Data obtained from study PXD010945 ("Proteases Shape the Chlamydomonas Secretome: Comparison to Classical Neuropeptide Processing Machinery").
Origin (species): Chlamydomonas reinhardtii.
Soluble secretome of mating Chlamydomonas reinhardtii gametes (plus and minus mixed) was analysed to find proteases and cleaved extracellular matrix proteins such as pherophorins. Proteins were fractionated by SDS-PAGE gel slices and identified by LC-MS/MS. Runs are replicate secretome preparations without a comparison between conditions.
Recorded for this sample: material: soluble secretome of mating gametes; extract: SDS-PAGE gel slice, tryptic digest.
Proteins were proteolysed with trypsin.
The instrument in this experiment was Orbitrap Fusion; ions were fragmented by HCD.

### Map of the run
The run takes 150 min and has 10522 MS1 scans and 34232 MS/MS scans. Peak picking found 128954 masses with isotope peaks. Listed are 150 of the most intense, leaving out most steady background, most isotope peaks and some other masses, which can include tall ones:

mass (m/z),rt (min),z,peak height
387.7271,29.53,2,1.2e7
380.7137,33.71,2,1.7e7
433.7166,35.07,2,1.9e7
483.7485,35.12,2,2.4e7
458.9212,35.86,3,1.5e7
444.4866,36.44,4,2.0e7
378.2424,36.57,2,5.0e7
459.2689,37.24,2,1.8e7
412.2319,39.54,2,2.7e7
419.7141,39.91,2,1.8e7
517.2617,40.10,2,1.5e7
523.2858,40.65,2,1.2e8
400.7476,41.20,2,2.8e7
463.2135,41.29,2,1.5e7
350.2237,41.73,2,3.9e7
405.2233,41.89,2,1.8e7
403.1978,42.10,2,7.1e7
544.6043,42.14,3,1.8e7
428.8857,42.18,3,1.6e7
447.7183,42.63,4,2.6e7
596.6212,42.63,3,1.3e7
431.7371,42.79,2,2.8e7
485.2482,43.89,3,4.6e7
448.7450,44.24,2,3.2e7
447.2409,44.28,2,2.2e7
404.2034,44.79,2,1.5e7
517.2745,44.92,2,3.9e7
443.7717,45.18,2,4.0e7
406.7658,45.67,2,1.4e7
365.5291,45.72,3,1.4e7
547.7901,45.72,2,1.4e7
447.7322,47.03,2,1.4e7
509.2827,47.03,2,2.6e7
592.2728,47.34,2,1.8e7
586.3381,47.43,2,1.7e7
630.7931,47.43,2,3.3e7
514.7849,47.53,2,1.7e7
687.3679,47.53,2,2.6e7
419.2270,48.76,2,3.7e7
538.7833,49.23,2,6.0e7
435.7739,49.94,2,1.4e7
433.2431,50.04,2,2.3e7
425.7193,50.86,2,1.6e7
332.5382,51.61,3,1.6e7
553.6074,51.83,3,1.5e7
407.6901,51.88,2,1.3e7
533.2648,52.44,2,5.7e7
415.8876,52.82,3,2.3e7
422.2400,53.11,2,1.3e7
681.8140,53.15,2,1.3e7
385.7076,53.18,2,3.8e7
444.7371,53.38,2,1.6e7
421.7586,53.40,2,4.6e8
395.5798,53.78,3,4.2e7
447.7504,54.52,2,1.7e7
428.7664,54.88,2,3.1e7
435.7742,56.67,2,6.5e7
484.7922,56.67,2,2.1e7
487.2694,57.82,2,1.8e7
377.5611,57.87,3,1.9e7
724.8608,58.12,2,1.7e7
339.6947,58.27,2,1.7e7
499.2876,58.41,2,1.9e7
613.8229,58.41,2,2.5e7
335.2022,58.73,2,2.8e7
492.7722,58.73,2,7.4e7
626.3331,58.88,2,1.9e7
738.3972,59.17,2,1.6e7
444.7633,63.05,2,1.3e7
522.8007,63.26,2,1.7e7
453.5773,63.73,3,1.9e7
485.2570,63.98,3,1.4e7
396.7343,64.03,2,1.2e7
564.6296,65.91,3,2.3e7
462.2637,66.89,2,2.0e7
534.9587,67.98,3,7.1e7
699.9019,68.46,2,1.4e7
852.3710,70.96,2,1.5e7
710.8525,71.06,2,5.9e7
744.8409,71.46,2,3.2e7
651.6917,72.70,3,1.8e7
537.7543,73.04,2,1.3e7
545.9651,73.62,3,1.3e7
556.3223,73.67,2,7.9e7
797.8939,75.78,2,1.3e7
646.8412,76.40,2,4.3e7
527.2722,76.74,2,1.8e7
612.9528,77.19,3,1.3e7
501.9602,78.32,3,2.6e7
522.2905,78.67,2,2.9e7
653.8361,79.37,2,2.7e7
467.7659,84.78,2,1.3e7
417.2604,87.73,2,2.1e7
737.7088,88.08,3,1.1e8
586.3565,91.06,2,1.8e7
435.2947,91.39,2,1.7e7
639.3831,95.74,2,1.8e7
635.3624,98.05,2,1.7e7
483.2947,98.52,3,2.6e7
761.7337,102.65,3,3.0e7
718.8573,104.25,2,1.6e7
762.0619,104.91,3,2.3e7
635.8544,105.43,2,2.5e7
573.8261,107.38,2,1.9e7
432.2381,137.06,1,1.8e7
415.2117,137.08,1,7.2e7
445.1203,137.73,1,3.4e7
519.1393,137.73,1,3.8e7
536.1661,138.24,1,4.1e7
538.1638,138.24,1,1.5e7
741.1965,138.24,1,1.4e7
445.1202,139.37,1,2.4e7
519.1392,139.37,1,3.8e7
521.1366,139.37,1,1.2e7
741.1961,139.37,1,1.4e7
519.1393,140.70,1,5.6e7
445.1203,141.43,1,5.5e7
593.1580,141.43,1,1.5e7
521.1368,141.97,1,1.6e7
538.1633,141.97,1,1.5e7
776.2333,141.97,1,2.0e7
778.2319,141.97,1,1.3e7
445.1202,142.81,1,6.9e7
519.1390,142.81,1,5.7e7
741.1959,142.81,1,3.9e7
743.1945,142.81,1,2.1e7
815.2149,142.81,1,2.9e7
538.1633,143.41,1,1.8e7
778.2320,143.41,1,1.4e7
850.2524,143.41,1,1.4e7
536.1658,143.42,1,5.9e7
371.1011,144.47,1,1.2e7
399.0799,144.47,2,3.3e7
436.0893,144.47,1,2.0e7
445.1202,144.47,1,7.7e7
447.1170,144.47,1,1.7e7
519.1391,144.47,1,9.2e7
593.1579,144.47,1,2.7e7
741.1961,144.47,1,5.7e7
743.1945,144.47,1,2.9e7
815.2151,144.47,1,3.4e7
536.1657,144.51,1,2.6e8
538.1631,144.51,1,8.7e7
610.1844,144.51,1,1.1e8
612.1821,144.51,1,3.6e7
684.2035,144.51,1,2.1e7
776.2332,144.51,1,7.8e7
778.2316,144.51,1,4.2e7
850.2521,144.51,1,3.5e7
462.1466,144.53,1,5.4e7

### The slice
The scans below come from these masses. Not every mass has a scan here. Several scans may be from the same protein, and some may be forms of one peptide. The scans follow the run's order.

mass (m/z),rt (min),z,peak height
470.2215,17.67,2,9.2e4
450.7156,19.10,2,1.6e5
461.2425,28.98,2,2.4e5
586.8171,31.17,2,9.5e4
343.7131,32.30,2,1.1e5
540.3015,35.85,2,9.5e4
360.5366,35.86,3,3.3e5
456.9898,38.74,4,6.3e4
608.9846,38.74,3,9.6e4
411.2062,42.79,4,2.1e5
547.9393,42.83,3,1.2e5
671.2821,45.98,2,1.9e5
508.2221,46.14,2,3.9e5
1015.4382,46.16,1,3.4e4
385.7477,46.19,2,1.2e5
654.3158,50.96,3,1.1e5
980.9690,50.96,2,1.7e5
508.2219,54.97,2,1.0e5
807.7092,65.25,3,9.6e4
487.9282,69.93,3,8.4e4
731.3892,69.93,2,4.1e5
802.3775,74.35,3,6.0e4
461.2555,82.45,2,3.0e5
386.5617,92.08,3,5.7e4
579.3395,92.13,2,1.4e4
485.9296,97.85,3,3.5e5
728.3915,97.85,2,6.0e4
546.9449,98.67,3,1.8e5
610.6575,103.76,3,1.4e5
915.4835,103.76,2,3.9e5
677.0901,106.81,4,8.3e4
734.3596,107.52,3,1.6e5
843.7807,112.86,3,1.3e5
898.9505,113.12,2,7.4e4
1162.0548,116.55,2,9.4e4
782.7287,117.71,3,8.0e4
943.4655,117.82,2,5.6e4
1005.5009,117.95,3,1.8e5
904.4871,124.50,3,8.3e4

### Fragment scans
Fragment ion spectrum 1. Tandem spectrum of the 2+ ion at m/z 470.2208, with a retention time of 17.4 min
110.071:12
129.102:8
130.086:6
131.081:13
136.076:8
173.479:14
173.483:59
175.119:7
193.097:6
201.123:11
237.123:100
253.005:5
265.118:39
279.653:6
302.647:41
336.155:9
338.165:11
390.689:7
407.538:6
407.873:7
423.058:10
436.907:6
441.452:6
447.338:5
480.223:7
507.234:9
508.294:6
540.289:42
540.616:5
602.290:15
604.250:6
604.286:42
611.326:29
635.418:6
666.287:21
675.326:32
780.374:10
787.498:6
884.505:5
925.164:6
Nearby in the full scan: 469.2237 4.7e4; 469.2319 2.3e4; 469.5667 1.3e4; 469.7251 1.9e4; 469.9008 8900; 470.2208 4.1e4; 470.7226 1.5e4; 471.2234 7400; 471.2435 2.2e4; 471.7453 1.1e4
What each peak is: 175.119 y1; 507.234 y4; 604.286 y5; 302.647 y5++; 675.326 y6; 338.165 y6++; 265.118 b2; 336.155 b3; 540.289 y5-CH4SO; 611.326 y6-CH4SO; 237.123 a2; 136.076 imm. Y
Leading candidate: TYAPANM(ox)R, probability 0.99

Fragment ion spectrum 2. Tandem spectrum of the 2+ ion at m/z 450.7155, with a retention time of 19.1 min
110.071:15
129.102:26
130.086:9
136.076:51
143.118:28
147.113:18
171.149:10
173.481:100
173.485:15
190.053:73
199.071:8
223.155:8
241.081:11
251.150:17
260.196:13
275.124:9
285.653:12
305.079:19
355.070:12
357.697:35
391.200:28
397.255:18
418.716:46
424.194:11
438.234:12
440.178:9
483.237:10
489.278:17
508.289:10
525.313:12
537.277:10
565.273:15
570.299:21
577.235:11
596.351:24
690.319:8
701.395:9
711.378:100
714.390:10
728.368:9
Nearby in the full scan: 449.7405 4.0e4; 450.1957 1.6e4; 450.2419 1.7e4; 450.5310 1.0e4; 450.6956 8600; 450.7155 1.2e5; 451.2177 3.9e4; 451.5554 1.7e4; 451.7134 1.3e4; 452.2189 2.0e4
What each peak is: 147.113 y1; 260.196 y2; 397.255 y3; 525.313 y4; 596.351 y5; 711.378 y6; 190.053 b1; 305.079 b2; 129.102 y1-H2O; 130.086 y1-NH3; 508.289 y4-NH3; 241.081 b2-CH4SO; 440.178 b4-CH4SO; 577.235 b5-CH4SO; 690.319 b6-CH4SO; 418.716 p-CH4SO++; 110.071 imm. H
Leading candidate: (ac)-M(ox)DAQHLK, probability 0.99

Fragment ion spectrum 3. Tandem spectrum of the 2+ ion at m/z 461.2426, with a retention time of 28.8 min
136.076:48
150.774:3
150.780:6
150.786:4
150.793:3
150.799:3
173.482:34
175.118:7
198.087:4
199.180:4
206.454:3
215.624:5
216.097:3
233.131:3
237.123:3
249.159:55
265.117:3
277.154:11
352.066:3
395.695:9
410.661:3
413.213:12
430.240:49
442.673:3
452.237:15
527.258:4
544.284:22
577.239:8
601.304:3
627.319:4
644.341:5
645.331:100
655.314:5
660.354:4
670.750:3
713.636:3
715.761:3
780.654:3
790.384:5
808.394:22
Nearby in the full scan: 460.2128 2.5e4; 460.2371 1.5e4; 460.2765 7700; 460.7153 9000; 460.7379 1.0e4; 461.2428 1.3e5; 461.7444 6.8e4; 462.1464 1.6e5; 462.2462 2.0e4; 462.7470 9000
What each peak is: 175.118 y1; 430.240 y4; 215.624 y4++; 544.284 y5; 645.331 y6; 808.394 y7; 277.154 b2; 413.213 y4-NH3; 527.258 y5-NH3; 627.319 y6-H2O; 790.384 y7-H2O; 395.695 y7-H2O++; 249.159 a2; 452.237 p-H2O++; 198.087 int(TN-H2O); 216.097 int(TN); 237.123 int(YT-CO); 265.117 int(YT); 136.076 imm. Y
Leading candidate: LYTNPASR, probability 0.99

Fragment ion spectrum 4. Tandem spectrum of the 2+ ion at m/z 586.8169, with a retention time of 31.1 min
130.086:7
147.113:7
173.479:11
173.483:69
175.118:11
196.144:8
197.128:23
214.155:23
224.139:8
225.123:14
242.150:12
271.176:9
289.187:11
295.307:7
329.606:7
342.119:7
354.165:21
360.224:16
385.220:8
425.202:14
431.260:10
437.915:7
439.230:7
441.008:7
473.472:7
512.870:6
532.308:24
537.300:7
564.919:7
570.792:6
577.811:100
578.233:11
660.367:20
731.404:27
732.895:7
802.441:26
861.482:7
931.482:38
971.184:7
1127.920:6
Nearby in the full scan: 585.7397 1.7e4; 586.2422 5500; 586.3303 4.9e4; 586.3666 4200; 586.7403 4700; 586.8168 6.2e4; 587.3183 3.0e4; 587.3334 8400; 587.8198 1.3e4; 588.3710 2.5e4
What each peak is: 147.113 y1; 289.187 y3; 360.224 y4; 431.260 y5; 532.308 y6; 660.367 y7; 731.404 y8; 802.441 y9; 931.482 y10; 242.150 b2; 130.086 y1-NH3; 271.176 y3-H2O; 224.139 b2-H2O; 225.123 b2-NH3; 354.165 b3-NH3; 425.202 b4-NH3; 214.155 a2; 577.811 p-H2O++
Leading candidate: QLEAAQTAAAAK, probability 0.99

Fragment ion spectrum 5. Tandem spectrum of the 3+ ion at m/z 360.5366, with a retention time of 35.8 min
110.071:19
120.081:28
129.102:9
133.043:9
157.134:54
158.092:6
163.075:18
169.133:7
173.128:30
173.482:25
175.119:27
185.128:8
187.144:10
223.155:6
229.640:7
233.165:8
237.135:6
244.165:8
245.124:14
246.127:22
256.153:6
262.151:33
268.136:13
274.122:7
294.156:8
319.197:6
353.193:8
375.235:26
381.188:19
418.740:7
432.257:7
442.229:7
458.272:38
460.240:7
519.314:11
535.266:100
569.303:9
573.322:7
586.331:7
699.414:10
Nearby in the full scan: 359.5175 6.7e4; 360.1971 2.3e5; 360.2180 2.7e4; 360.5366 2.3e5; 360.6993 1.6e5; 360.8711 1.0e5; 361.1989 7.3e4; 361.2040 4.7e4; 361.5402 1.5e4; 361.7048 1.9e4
What each peak is: 175.119 y1; 262.151 y2; 458.272 y4; 229.640 y4++; 586.331 y5; 699.414 y6; 418.740 y7++; 381.188 b4; 158.092 y1-NH3; 245.124 y2-NH3; 569.303 y5-NH3; 353.193 a4; 294.156 int(GVH); 110.071 imm. H
Leading candidate: SGVHIQPVSR, probability 0.99

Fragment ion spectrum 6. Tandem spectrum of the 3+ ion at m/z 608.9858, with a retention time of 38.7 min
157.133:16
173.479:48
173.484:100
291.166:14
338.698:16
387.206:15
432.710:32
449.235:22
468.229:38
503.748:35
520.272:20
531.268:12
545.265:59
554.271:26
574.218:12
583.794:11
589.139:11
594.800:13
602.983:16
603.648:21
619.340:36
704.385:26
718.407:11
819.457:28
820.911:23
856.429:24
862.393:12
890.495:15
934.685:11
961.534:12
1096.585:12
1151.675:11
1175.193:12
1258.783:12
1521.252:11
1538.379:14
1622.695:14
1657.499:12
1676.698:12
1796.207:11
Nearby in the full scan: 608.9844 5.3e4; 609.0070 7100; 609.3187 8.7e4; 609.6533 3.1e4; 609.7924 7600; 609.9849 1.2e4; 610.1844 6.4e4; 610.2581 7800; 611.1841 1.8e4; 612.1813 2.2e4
What each peak is: 291.166 y3; 449.235 y5; 520.272 y6; 619.340 y7; 718.407 y8; 819.457 y9; 890.495 y10; 961.534 y11; 820.911 y16++; 856.429 y17++; 704.385 b6; 432.710 b7++; 468.229 b8++; 503.748 b9++; 554.271 b10++; 545.265 b10-H2O++; 594.800 b11-H2O++; 157.133 a2; 602.983 p-H2O+++
Leading candidate: LAERPHC(cam)AATVVASASGK, probability 0.99

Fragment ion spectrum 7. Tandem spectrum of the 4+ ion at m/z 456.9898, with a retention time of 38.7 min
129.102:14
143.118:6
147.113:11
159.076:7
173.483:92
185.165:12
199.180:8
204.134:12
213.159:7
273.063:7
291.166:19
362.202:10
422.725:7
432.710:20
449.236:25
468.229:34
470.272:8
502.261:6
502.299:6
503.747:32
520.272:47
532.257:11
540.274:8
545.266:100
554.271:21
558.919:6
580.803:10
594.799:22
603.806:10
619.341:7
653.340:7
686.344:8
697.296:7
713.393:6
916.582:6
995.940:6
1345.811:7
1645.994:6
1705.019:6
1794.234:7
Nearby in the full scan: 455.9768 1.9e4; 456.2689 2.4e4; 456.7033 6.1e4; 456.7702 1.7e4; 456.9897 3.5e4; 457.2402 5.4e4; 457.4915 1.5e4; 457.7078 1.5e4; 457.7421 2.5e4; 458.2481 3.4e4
The same neutral mass as scan 6, in a different charge state and at about the same time. The peaks in common include scan 6's b7++, b8++, b9++, b10++, y3, y5, y6 and y7.
What each peak is: 147.113 y1; 204.134 y2; 291.166 y3; 362.202 y4; 449.236 y5; 520.272 y6; 619.341 y7; 470.272 b4; 432.710 b7++; 468.229 b8++; 503.747 b9++; 554.271 b10++; 603.806 b11++; 653.340 b12++; 129.102 y1-H2O; 502.261 y6-H2O; 545.266 b10-H2O++; 594.799 b11-H2O++; 159.076 int(AS)
Leading candidate: LAERPHC(cam)AATVVASASGK, probability 0.99

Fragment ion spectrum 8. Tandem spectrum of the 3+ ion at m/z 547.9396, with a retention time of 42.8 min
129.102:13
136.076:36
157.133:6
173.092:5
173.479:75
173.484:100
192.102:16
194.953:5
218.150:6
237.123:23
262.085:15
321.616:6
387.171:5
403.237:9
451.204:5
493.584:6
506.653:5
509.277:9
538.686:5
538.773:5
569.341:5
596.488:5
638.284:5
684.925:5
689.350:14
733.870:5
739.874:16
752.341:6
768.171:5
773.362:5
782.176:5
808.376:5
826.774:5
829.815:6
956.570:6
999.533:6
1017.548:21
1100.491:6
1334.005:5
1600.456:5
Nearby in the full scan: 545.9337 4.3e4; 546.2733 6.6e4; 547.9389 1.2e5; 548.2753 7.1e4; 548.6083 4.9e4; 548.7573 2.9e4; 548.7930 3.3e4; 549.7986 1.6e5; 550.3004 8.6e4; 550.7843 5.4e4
What each peak is: 218.150 y2; 569.341 y5; 403.237 y7++; 1017.548 y9; 509.277 y9++; 689.350 y13++; 739.874 y14++; 493.584 y14+++; 129.102 y1-H2O; 999.533 y9-H2O; 237.123 a2; 262.085 int(GGM(ox)); 136.076 imm. Y
Leading candidate: YTGGM(ox)VPDVHHTIAK, probability 0.90

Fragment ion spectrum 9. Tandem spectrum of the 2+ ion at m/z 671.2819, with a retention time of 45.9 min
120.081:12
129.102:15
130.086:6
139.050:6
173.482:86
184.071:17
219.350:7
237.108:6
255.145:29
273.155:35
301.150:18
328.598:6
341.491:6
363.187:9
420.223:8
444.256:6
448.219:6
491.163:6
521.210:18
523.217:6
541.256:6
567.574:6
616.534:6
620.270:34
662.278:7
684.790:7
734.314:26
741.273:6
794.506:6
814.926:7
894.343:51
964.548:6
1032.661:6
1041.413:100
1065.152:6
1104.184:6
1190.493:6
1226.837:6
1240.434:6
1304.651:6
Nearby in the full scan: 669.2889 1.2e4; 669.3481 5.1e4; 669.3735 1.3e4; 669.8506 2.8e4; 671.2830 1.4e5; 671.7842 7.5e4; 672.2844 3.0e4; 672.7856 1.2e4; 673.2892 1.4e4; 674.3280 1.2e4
What each peak is: 363.187 y3; 523.217 y4; 620.270 y5; 734.314 y6; 894.343 y7; 1041.413 y8; 521.210 y8++; 301.150 b4; 448.219 b5; 129.102 y1-H2O; 130.086 y1-NH3; 184.071 b3-H2O; 273.155 a4; 420.223 a5; 662.278 p-H2O++; 120.081 imm. F
Leading candidate: GSGVFC(cam)NPC(cam)SEK, probability 0.99

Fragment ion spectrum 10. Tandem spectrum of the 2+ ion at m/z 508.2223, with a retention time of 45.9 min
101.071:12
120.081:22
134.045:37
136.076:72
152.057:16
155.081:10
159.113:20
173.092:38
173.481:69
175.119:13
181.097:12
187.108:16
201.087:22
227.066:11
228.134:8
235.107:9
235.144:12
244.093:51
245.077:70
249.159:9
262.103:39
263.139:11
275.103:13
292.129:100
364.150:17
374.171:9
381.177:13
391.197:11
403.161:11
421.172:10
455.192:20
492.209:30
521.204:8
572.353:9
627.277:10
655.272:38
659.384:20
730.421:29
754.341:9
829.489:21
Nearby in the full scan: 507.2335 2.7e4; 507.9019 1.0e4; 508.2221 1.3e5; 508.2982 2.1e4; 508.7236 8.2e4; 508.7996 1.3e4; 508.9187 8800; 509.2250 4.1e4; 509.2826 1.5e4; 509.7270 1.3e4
What each peak is: 134.045 y1; 262.103 y2; 201.087 b2; 364.150 b3; 492.209 b4; 655.272 b5; 754.341 b6; 244.093 y2-H2O; 245.077 y2-NH3; 173.092 a2; 627.277 a5; 228.134 int(VQ); 235.144 int(YV-CO); 263.139 int(YV); 292.129 int(YQ); 391.197 int(QYV); 403.161 int(EYQ-H2O); 421.172 int(EYQ); 455.192 int(YQY); 101.071 imm. Q; 136.076 imm. Y
Leading candidate: AEYQYVQD, probability 0.99

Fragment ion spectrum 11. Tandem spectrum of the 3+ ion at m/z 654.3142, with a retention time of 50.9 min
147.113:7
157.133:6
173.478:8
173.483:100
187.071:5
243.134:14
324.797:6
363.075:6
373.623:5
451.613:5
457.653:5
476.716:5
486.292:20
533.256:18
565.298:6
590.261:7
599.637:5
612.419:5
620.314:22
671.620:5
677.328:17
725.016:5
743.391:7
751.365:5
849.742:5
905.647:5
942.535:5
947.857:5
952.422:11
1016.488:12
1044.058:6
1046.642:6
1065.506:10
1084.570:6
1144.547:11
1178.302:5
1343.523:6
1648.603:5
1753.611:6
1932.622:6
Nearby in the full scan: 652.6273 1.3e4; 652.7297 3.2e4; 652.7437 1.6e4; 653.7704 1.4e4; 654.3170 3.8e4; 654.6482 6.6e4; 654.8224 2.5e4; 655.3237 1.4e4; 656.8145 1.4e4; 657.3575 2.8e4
What each peak is: 147.113 y1; 486.292 y4; 743.391 y6; 1016.488 y9; 1144.547 y11; 590.261 b6; 157.133 a2
Leading candidate: LASC(cam)SAVQGAGSEEQPEIK, probability 0.90

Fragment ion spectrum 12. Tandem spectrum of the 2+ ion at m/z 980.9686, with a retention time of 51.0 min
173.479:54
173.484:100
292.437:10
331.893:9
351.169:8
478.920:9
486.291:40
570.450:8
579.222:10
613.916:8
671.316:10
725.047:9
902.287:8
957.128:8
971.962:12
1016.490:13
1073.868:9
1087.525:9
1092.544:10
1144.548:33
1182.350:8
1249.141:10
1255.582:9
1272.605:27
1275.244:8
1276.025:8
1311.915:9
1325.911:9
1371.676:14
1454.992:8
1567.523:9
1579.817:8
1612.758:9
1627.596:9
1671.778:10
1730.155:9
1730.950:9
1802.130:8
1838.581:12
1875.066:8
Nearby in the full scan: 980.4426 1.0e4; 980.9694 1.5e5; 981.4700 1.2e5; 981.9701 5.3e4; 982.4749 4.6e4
The same neutral mass as scan 11, at another charge and at about the same time. Recurring here: scan 11's y4, y9 and y11.
What each peak is: 486.291 y4; 1016.490 y9; 1087.525 y10; 1144.548 y11; 1272.605 y12; 1371.676 y13; 1255.582 y12-NH3; 1671.778 y16-H2O; 671.316 b7-H2O; 971.962 p-H2O++
Leading candidate: LASC(cam)SAVQGAGSEEQPEIK, probability 0.90

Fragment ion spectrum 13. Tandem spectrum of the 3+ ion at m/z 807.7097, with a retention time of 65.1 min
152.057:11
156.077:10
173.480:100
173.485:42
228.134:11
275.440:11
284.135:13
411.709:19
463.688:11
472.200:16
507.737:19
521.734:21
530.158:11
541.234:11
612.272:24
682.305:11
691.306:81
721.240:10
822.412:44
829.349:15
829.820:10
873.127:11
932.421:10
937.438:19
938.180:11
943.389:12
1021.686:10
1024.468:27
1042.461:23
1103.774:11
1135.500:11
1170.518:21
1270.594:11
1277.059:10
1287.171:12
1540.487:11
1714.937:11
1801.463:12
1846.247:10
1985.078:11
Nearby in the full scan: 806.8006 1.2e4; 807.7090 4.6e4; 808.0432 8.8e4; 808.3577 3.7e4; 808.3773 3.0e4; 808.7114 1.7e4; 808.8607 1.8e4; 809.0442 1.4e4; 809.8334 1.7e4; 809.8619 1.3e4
What each peak is: 156.077 y1; 284.135 y3; 541.234 y6; 612.272 y7; 822.412 y9; 411.709 y9++; 937.438 y10; 1024.468 y11; 829.349 b7; 943.389 b8; 472.200 b8++; 1042.461 b9; 521.734 b9++; 1170.518 b10; 1135.500 y12-NH3; 463.688 b8-NH3++; 932.421 b17-NH3++; 228.134 int(VQ)
Leading candidate: SQSHM(ox)LENVQVQSDPIAAADGAH, probability 0.98

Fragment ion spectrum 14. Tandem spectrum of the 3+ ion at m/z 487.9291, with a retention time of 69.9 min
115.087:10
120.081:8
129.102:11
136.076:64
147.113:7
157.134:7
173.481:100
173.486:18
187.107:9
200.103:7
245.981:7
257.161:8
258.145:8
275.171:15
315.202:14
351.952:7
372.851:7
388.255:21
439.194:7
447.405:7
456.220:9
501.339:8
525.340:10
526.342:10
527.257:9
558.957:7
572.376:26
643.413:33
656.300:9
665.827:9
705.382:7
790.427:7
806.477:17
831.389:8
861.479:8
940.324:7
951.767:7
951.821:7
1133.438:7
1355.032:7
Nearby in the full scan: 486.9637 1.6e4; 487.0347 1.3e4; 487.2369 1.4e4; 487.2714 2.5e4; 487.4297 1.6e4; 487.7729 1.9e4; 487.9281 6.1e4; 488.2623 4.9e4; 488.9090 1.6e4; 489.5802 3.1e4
What each peak is: 147.113 y1; 275.171 y2; 388.255 y3; 501.339 y4; 572.376 y5; 643.413 y6; 806.477 y7; 456.220 b5; 527.257 b6; 656.300 b7; 129.102 y1-H2O; 257.161 y2-H2O; 258.145 y2-NH3; 439.194 b5-NH3; 115.087 a2; 200.103 int(AQ); 136.076 imm. Y
Leading candidate: AAAQNAEYAALLQK, probability 0.99

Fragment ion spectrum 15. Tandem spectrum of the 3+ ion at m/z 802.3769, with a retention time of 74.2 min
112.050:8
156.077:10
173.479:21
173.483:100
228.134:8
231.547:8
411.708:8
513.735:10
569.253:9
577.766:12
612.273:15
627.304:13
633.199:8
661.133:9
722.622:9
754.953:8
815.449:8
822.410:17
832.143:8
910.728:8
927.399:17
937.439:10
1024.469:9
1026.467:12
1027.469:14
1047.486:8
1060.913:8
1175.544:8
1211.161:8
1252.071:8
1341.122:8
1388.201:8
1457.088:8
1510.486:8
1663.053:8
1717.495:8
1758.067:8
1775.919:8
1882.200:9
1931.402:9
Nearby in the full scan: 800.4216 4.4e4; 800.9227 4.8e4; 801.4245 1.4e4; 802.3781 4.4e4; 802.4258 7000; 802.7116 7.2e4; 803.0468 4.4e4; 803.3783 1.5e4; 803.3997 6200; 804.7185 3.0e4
Against scan 13, the neutral mass is about 16.00 Da lighter. Shared peaks include that scan's y1, y7, y9, y9++, y10 and y11. Moved by the same mass, divided by the ion's charge: scan 13's b8 to 927.399, b9 to 1026.467, b9++ to 513.735.
What each peak is: 156.077 y1; 612.273 y7; 822.410 y9; 411.708 y9++; 937.439 y10; 1024.469 y11; 927.399 b8; 1026.467 b9; 513.735 b9++; 577.766 b10++; 627.304 b11++; 569.253 b10-NH3++; 1027.469 b9 iso1
Leading candidate: SQSHMLENVQVQSDPIAAADGAH, probability 0.90

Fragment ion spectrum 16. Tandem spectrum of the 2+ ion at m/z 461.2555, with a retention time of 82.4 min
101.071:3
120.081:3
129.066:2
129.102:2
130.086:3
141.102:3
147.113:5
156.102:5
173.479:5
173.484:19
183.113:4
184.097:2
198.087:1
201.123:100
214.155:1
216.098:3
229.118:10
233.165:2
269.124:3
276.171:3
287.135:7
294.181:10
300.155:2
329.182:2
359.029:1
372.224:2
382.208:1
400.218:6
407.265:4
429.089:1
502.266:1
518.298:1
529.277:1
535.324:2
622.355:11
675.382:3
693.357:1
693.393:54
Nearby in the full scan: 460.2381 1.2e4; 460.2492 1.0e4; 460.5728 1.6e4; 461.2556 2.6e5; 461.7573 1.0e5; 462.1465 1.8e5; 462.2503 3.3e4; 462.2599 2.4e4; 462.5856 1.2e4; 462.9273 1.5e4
What each peak is: 147.113 y1; 294.181 y2; 407.265 y3; 535.324 y4; 622.355 y5; 693.393 y6; 229.118 b2; 300.155 b3; 129.102 y1-H2O; 130.086 y1-NH3; 276.171 y2-H2O; 518.298 y4-NH3; 675.382 y6-H2O; 201.123 a2; 198.087 int(SQ-H2O); 216.098 int(SQ); 269.124 int(ASQ-H2O); 287.135 int(ASQ); 329.182 int(SQI); 400.218 int(IASQ); 101.071 imm. Q; 120.081 imm. F
Leading candidate: DIASQIFK, probability 0.99

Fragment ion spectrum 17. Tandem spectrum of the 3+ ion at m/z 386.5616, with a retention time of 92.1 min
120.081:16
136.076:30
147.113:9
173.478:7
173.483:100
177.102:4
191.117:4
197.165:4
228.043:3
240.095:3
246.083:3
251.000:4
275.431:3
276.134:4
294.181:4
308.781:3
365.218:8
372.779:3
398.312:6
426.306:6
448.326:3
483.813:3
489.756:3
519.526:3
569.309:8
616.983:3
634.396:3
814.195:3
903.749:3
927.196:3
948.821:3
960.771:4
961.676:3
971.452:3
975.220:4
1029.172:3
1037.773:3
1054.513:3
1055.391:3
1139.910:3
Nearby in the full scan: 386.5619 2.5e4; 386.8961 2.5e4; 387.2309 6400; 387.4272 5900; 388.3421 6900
What each peak is: 147.113 y1; 294.181 y2; 365.218 y3; 569.309 y5; 426.306 b4; 398.312 a4; 276.134 int(GFA); 120.081 imm. F; 136.076 imm. Y
Leading candidate: KIAIYGFAFK, probability 0.99

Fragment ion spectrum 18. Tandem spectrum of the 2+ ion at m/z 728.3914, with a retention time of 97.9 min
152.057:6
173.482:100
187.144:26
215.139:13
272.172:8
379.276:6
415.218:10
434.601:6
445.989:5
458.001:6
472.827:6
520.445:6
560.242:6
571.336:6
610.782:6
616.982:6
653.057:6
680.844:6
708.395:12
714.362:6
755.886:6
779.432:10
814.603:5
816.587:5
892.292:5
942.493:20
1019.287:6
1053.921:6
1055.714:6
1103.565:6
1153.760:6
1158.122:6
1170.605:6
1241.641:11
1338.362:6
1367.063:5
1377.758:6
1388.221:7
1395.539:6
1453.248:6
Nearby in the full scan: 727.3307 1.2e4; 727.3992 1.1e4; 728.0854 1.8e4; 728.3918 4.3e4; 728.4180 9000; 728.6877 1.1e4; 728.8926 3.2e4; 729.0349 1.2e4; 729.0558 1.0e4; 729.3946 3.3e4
What each peak is: 272.172 y2; 571.336 y4; 708.395 y5; 779.432 y6; 942.493 y7; 1170.605 y9; 1241.641 y10; 215.139 b2; 415.218 b4; 187.144 a2
Leading candidate: TLAEVYAHWIPR, probability 0.99

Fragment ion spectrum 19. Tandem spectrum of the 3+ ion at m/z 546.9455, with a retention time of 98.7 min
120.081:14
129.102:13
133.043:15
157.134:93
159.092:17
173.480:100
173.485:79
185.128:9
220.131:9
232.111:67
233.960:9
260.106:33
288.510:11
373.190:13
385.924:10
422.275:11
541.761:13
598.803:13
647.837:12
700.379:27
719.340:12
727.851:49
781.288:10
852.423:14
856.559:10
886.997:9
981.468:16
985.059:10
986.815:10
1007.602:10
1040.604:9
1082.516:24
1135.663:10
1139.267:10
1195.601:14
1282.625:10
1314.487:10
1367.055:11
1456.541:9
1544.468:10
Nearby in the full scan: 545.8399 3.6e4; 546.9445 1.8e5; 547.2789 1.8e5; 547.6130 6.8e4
What each peak is: 422.275 y3; 852.423 y6; 981.468 y7; 1082.516 y8; 541.761 y8++; 1195.601 y9; 647.837 y10++; 727.851 y11++; 185.128 b2; 129.102 y1-H2O; 719.340 y11-NH3++; 157.134 a2; 373.190 int(IC(cam)V); 120.081 imm. F; 133.043 imm. C(cam); 159.092 imm. W
Leading candidate: AIC(cam)VLTEWDEFKK, probability 0.99

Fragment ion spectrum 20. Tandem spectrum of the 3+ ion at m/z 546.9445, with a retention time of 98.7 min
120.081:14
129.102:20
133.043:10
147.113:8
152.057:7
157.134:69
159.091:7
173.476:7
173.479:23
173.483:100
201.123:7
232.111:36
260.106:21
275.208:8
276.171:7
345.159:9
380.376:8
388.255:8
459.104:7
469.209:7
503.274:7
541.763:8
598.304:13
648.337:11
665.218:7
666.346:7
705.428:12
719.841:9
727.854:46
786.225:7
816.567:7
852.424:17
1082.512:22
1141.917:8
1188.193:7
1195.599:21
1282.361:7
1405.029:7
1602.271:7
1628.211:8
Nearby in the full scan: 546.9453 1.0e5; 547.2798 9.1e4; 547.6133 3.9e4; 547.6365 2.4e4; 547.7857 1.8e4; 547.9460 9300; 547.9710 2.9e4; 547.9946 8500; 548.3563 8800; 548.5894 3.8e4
Same precursor as scan 19 and at about the same time. Shared peaks include that scan's y6, y8, y8++, y9 and y11++.
What each peak is: 147.113 y1; 275.208 y2; 666.346 y5; 852.424 y6; 1082.512 y8; 541.763 y8++; 1195.599 y9; 598.304 y9++; 727.854 y11++; 345.159 b3; 129.102 y1-H2O; 648.337 y5-H2O; 157.134 a2; 232.111 int(C(cam)V-CO); 260.106 int(C(cam)V); 276.171 int(FK); 120.081 imm. F; 133.043 imm. C(cam); 159.091 imm. W
Leading candidate: AIC(cam)VLTEWDEFKK, probability 0.99

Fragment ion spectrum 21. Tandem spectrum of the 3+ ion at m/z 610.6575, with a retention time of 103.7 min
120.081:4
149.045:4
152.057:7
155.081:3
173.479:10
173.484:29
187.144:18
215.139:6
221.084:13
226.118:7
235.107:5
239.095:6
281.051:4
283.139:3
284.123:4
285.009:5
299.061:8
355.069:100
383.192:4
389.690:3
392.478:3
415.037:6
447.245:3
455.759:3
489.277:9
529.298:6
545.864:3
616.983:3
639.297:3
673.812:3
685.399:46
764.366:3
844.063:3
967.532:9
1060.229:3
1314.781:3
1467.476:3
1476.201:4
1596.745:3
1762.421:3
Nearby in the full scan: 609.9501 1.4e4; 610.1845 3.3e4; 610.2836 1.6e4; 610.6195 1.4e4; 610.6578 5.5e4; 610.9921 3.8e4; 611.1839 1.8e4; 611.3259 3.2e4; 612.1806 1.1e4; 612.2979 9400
What each peak is: 489.277 y4; 685.399 y6; 455.759 y8++; 967.532 y9; 215.139 b2; 764.366 b6; 447.245 y8-NH3++; 187.144 a2; 283.139 int(GPQ); 120.081 imm. F
Leading candidate: TLLEFC(cam)VGPQPVSNLR, probability 0.90

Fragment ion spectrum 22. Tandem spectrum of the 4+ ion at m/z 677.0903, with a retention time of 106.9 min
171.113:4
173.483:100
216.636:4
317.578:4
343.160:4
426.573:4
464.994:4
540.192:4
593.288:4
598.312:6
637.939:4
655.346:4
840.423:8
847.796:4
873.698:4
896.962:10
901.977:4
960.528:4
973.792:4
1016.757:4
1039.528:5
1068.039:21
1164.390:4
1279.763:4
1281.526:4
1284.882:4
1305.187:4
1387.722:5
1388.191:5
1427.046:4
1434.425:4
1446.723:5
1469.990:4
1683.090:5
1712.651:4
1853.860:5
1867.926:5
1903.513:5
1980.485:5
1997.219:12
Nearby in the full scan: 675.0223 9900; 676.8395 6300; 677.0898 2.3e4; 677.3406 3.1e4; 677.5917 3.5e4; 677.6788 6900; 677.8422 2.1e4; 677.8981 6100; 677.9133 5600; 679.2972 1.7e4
What each peak is: 840.423 y15++; 896.962 y16++; 598.312 y16+++; 1039.528 y19++; 1068.039 y20++; 171.113 b2; 1446.723 y13-NH3
Leading candidate: IGDDGLGDGILSELHSDGIDTTHVIR, probability 0.60

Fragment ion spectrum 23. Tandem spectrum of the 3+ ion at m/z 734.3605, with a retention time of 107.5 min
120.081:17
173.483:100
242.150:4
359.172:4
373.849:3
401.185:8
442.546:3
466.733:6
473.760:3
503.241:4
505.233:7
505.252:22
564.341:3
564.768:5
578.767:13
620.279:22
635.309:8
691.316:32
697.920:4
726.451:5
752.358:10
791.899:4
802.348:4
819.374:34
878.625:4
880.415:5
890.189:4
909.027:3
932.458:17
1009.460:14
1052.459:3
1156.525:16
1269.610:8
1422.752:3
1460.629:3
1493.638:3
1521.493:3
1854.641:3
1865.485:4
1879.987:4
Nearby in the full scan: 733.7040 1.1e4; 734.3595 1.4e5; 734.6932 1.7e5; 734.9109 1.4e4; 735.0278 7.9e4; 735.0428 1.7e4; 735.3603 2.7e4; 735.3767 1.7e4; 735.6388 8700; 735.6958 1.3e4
What each peak is: 505.252 y4; 620.279 y5; 691.316 y6; 819.374 y7; 932.458 y8; 466.733 y8++; 752.358 b7; 880.415 b8; 1009.460 b9; 505.233 b9++; 1156.525 b10; 578.767 b10++; 1269.610 b11; 635.309 b11++; 802.348 y7-NH3; 401.185 y7-H2O++; 242.150 int(LQ); 120.081 imm. F
Leading candidate: LADSHEVQEFLLQADGSWR, probability 0.99

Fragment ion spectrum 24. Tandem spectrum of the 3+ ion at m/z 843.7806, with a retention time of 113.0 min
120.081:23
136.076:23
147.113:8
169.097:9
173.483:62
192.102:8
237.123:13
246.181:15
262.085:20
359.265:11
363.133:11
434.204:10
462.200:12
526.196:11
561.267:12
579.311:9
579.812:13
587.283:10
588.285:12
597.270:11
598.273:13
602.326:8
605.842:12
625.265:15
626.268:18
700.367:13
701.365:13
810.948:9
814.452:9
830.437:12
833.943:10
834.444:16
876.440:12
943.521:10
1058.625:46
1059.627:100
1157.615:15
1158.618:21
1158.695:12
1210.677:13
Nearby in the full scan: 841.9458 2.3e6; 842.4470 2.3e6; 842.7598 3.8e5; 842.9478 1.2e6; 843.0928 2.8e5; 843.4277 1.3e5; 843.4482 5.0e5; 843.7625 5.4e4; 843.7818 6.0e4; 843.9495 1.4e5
What each peak is: 602.326 y5; 830.437 y7; 943.521 y8; 1210.677 y11; 605.842 y11++; 136.076 imm. Y
Leading candidate: AWNSDKLPIYEPGLLEVVQEAR isolated at M+2, probability 0.60

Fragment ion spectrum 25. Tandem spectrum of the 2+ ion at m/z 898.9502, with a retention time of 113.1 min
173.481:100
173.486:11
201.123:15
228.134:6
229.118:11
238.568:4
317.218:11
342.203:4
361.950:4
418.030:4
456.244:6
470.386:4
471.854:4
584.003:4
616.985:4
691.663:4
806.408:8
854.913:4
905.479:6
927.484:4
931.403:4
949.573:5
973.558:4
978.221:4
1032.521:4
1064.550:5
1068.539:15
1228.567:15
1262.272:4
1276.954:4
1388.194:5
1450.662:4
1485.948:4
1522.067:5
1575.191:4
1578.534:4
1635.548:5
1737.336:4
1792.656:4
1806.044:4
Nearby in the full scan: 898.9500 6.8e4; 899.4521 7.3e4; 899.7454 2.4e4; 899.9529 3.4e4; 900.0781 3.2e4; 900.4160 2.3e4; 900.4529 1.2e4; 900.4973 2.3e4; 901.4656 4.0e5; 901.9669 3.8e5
What each peak is: 317.218 y3; 806.408 y7; 905.479 y8; 1068.539 y9; 1228.567 y10; 229.118 b2; 342.203 b3; 456.244 b4; 201.123 a2
Leading candidate: DILNLC(cam)YVC(cam)ETVGLK, probability 0.99

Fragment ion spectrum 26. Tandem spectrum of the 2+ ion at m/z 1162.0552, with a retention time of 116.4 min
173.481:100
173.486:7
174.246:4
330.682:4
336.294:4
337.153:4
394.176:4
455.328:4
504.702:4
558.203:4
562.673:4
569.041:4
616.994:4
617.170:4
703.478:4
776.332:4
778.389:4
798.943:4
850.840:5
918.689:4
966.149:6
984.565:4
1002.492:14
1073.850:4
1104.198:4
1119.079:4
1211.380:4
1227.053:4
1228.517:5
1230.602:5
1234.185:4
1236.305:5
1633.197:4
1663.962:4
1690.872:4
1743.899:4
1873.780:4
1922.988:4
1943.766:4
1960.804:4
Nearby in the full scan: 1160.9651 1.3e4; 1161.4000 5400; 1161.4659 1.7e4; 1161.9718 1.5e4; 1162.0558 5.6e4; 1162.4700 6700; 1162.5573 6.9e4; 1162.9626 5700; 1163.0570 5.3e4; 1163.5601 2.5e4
What each peak is: 1002.492 y8; 1230.602 y10; 778.389 y13++; 558.203 b5
Leading candidate: EPDSEPLPEVLDPEIEDMIR, probability 0.60

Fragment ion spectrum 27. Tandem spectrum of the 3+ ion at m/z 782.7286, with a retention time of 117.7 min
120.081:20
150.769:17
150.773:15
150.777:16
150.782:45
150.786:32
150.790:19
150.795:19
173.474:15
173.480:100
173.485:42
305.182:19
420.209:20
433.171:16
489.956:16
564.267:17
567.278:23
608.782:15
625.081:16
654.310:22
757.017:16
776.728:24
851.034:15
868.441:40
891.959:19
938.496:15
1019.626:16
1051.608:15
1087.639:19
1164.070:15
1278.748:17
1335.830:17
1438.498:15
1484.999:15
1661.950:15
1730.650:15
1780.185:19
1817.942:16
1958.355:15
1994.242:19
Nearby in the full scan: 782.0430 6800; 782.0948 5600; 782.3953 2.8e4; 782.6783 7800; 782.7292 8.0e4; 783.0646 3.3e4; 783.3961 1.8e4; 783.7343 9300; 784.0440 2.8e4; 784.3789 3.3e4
What each peak is: 305.182 y3; 420.209 y4; 567.278 y5; 654.310 y6; 868.441 y8; 564.267 b5; 433.171 b4-H2O; 120.081 imm. F
Leading candidate: FTDSLPGATIGAAFQTISFDTGK isolated at M+1, probability 0.90

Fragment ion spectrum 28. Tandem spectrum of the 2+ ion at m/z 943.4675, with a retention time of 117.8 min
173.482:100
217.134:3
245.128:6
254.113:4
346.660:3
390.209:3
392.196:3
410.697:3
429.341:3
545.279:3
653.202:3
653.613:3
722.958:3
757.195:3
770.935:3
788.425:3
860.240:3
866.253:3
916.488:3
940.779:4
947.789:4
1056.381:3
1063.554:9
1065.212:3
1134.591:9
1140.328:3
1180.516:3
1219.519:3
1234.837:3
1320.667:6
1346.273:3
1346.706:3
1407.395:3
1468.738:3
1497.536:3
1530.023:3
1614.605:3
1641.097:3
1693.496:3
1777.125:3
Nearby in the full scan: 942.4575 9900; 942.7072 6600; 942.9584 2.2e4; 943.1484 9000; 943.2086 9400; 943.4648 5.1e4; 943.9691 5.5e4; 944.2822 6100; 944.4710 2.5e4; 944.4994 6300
What each peak is: 390.209 y3; 788.425 y7; 916.488 y8; 1063.554 y9; 1134.591 y10; 1320.667 y11; 254.113 b3-H2O
Leading candidate: SSPFFWAFQEGLVQSR, probability 0.90

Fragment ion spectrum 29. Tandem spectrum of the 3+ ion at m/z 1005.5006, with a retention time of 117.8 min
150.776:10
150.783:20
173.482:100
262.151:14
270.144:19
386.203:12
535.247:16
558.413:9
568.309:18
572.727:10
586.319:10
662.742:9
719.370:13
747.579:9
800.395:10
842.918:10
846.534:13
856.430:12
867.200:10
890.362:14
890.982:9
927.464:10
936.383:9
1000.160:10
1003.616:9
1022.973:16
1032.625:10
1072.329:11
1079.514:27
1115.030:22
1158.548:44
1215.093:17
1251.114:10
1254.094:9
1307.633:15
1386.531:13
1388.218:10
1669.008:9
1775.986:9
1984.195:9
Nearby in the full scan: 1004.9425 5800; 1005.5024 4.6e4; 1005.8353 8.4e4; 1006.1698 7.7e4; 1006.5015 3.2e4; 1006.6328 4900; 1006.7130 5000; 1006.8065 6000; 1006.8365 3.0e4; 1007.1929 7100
What each peak is: 262.151 y2; 535.247 y5; 719.370 y7; 856.430 y8; 927.464 y9; 842.918 y17++; 1022.973 y20++; 1079.514 y21++; 1115.030 y22++; 1158.548 y23++; 1215.093 y24++; 1307.633 y26++; 586.319 b6; 270.144 b3-H2O; 568.309 b6-H2O; 386.203 int(SINA)
Leading candidate: ISSINAISALC(cam)EATGADVSQVAHAIGTDSR, probability 0.90

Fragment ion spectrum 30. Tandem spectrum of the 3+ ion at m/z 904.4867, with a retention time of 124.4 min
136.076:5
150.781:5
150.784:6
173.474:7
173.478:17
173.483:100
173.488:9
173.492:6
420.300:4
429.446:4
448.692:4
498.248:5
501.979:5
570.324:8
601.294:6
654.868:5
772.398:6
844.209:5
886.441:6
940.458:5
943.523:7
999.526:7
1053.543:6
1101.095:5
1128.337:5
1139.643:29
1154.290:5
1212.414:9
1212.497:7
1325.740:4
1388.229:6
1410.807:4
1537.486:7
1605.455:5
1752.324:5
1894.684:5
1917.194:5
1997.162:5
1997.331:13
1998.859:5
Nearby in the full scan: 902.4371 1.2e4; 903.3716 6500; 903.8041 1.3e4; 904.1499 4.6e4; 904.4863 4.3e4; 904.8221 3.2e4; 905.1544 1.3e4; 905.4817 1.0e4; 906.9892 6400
What each peak is: 943.523 y8; 1139.643 y10; 570.324 y10++; 1325.740 y12; 601.294 b6; 654.868 y12-NH3++
Leading candidate: VSNSNVLPFVDNVSVPVQEIVEGIR isolated at M+1, probability 0.60

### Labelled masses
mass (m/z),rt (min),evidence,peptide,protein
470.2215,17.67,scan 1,TYAPANM(ox)R,Uncharacterized protein (A8IQL7)
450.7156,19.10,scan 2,(ac)-M(ox)DAQHLK,Uncharacterized protein (A8IQL7)
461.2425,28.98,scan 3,LYTNPASR,Glutathione S-transferase (A0A2K3CWI8)
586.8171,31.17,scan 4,QLEAAQTAAAAK,Uncharacterized protein (A8IVW2)
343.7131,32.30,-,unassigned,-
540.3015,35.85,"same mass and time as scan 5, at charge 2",SGVHIQPVSR,Uncharacterized protein (A8IQL7)
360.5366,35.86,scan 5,SGVHIQPVSR,Uncharacterized protein (A8IQL7)
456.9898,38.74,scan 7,LAERPHC(cam)AATVVASASGK,Glutathione S-transferase (A0A2K3CWI8)
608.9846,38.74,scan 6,LAERPHC(cam)AATVVASASGK,Glutathione S-transferase (A0A2K3CWI8)
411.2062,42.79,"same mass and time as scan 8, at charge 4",YTGGM(ox)VPDVHHTIAK,Uncharacterized protein (A8IQL7)
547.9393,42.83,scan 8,YTGGM(ox)VPDVHHTIAK,Uncharacterized protein (A8IQL7)
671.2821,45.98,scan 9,GSGVFC(cam)NPC(cam)SEK,Uncharacterized protein (A8IQL7)
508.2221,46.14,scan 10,AEYQYVQD,GMP phosphodiesterase delta subunit domain-containing protein (A8JFW5)
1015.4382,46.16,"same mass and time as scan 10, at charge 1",AEYQYVQD,GMP phosphodiesterase delta subunit domain-containing protein (A8JFW5)
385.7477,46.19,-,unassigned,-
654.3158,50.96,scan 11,LASC(cam)SAVQGAGSEEQPEIK,Uncharacterized protein (A8IQL7)
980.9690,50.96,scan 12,LASC(cam)SAVQGAGSEEQPEIK,Uncharacterized protein (A8IQL7)
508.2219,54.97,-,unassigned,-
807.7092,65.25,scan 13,SQSHM(ox)LENVQVQSDPIAAADGAH,UDP-glucose 6-dehydrogenase (A8J914)
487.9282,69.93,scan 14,AAAQNAEYAALLQK,Uncharacterized protein (A8IQL7)
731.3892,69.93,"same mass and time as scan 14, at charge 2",AAAQNAEYAALLQK,Uncharacterized protein (A8IQL7)
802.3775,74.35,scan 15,SQSHMLENVQVQSDPIAAADGAH,UDP-glucose 6-dehydrogenase (A8J914)
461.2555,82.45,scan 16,DIASQIFK,Plastid lipid-associated protein/fibrillin conserved domain-containing protein (A0A2K3DYR0)
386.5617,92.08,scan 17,KIAIYGFAFK,UDP-glucose 6-dehydrogenase (A8J914)
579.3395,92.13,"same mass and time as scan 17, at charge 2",KIAIYGFAFK,UDP-glucose 6-dehydrogenase (A8J914)
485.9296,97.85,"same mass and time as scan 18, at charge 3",TLAEVYAHWIPR,UDP-glucose 6-dehydrogenase (A8J914)
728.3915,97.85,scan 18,TLAEVYAHWIPR,UDP-glucose 6-dehydrogenase (A8J914)
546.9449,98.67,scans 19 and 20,AIC(cam)VLTEWDEFKK,UDP-glucose 6-dehydrogenase (A8J914)
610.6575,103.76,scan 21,TLLEFC(cam)VGPQPVSNLR,GMP phosphodiesterase delta subunit domain-containing protein (A8JFW5)
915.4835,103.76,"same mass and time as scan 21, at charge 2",TLLEFC(cam)VGPQPVSNLR,GMP phosphodiesterase delta subunit domain-containing protein (A8JFW5)
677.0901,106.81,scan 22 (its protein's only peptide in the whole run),IGDDGLGDGILSELHSDGIDTTHVIR (uncertain),"Carbohydrate kinase PfkB domain-containing protein (A0A2K3E7Q3), if the peptide is right (rests on one peptide)"
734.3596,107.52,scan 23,LADSHEVQEFLLQADGSWR,Uncharacterized protein (A8IQL7)
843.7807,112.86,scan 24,AWNSDKLPIYEPGLLEVVQEAR isolated at M+2 (uncertain),"UDP-glucose 6-dehydrogenase (A8J914), if the peptide is right"
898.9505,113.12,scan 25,DILNLC(cam)YVC(cam)ETVGLK,UDP-glucose 6-dehydrogenase (A8J914)
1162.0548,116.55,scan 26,EPDSEPLPEVLDPEIEDMIR (uncertain),"GMP phosphodiesterase delta subunit domain-containing protein (A8JFW5), if the peptide is right"
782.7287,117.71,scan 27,FTDSLPGATIGAAFQTISFDTGK isolated at M+1,Plastid lipid-associated protein/fibrillin conserved domain-containing protein (A0A2K3DYR0)
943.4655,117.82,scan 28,SSPFFWAFQEGLVQSR,Plastid lipid-associated protein/fibrillin conserved domain-containing protein (A0A2K3DYR0)
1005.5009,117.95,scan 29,ISSINAISALC(cam)EATGADVSQVAHAIGTDSR,UDP-glucose 6-dehydrogenase (A8J914)
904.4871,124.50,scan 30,VSNSNVLPFVDNVSVPVQEIVEGIR isolated at M+1 (uncertain),"Plastid lipid-associated protein/fibrillin conserved domain-containing protein (A0A2K3DYR0), if the peptide is right"

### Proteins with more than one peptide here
- Scans 1, 2, 5, 8, 9, 11, 12, 14 and 23: 8 peptides of Uncharacterized protein (CHLRE_17g699600v5, A8IQL7). These scans cover residues 2-8, 65-83, 207-225, 229-260 and 270-296 of its 360 residues.
- Scans 3, 6 and 7: 2 peptides of Glutathione S-transferase (CHLRE_15g636800v5, A0A2K3CWI8). These scans cover residues 3-10 and 175-192 of its 208 residues.
- Scans 10 and 21: 2 peptides of GMP phosphodiesterase delta subunit domain-containing protein (CHLRE_07g356400v5, A8JFW5). These scans cover residues 89-104 and 176-183 of its 183 residues. Scan 26 may belong here too.
- Scans 13, 15, 17, 18, 19, 20, 25 and 29: 6 peptides of UDP-glucose 6-dehydrogenase (CHLRE_06g278185v5, A8J914). These scans cover residues 191-202, 228-257, 277-291, 327-336 and 392-427 of its 478 residues. Scan 24 may belong here too.
- Scans 16, 27 and 28: 3 peptides of Plastid lipid-associated protein/fibrillin conserved domain-containing protein (CHLRE_03g197650v5, A0A2K3DYR0). These scans cover residues 119-165 of its 264 residues. Scan 30 may belong here too.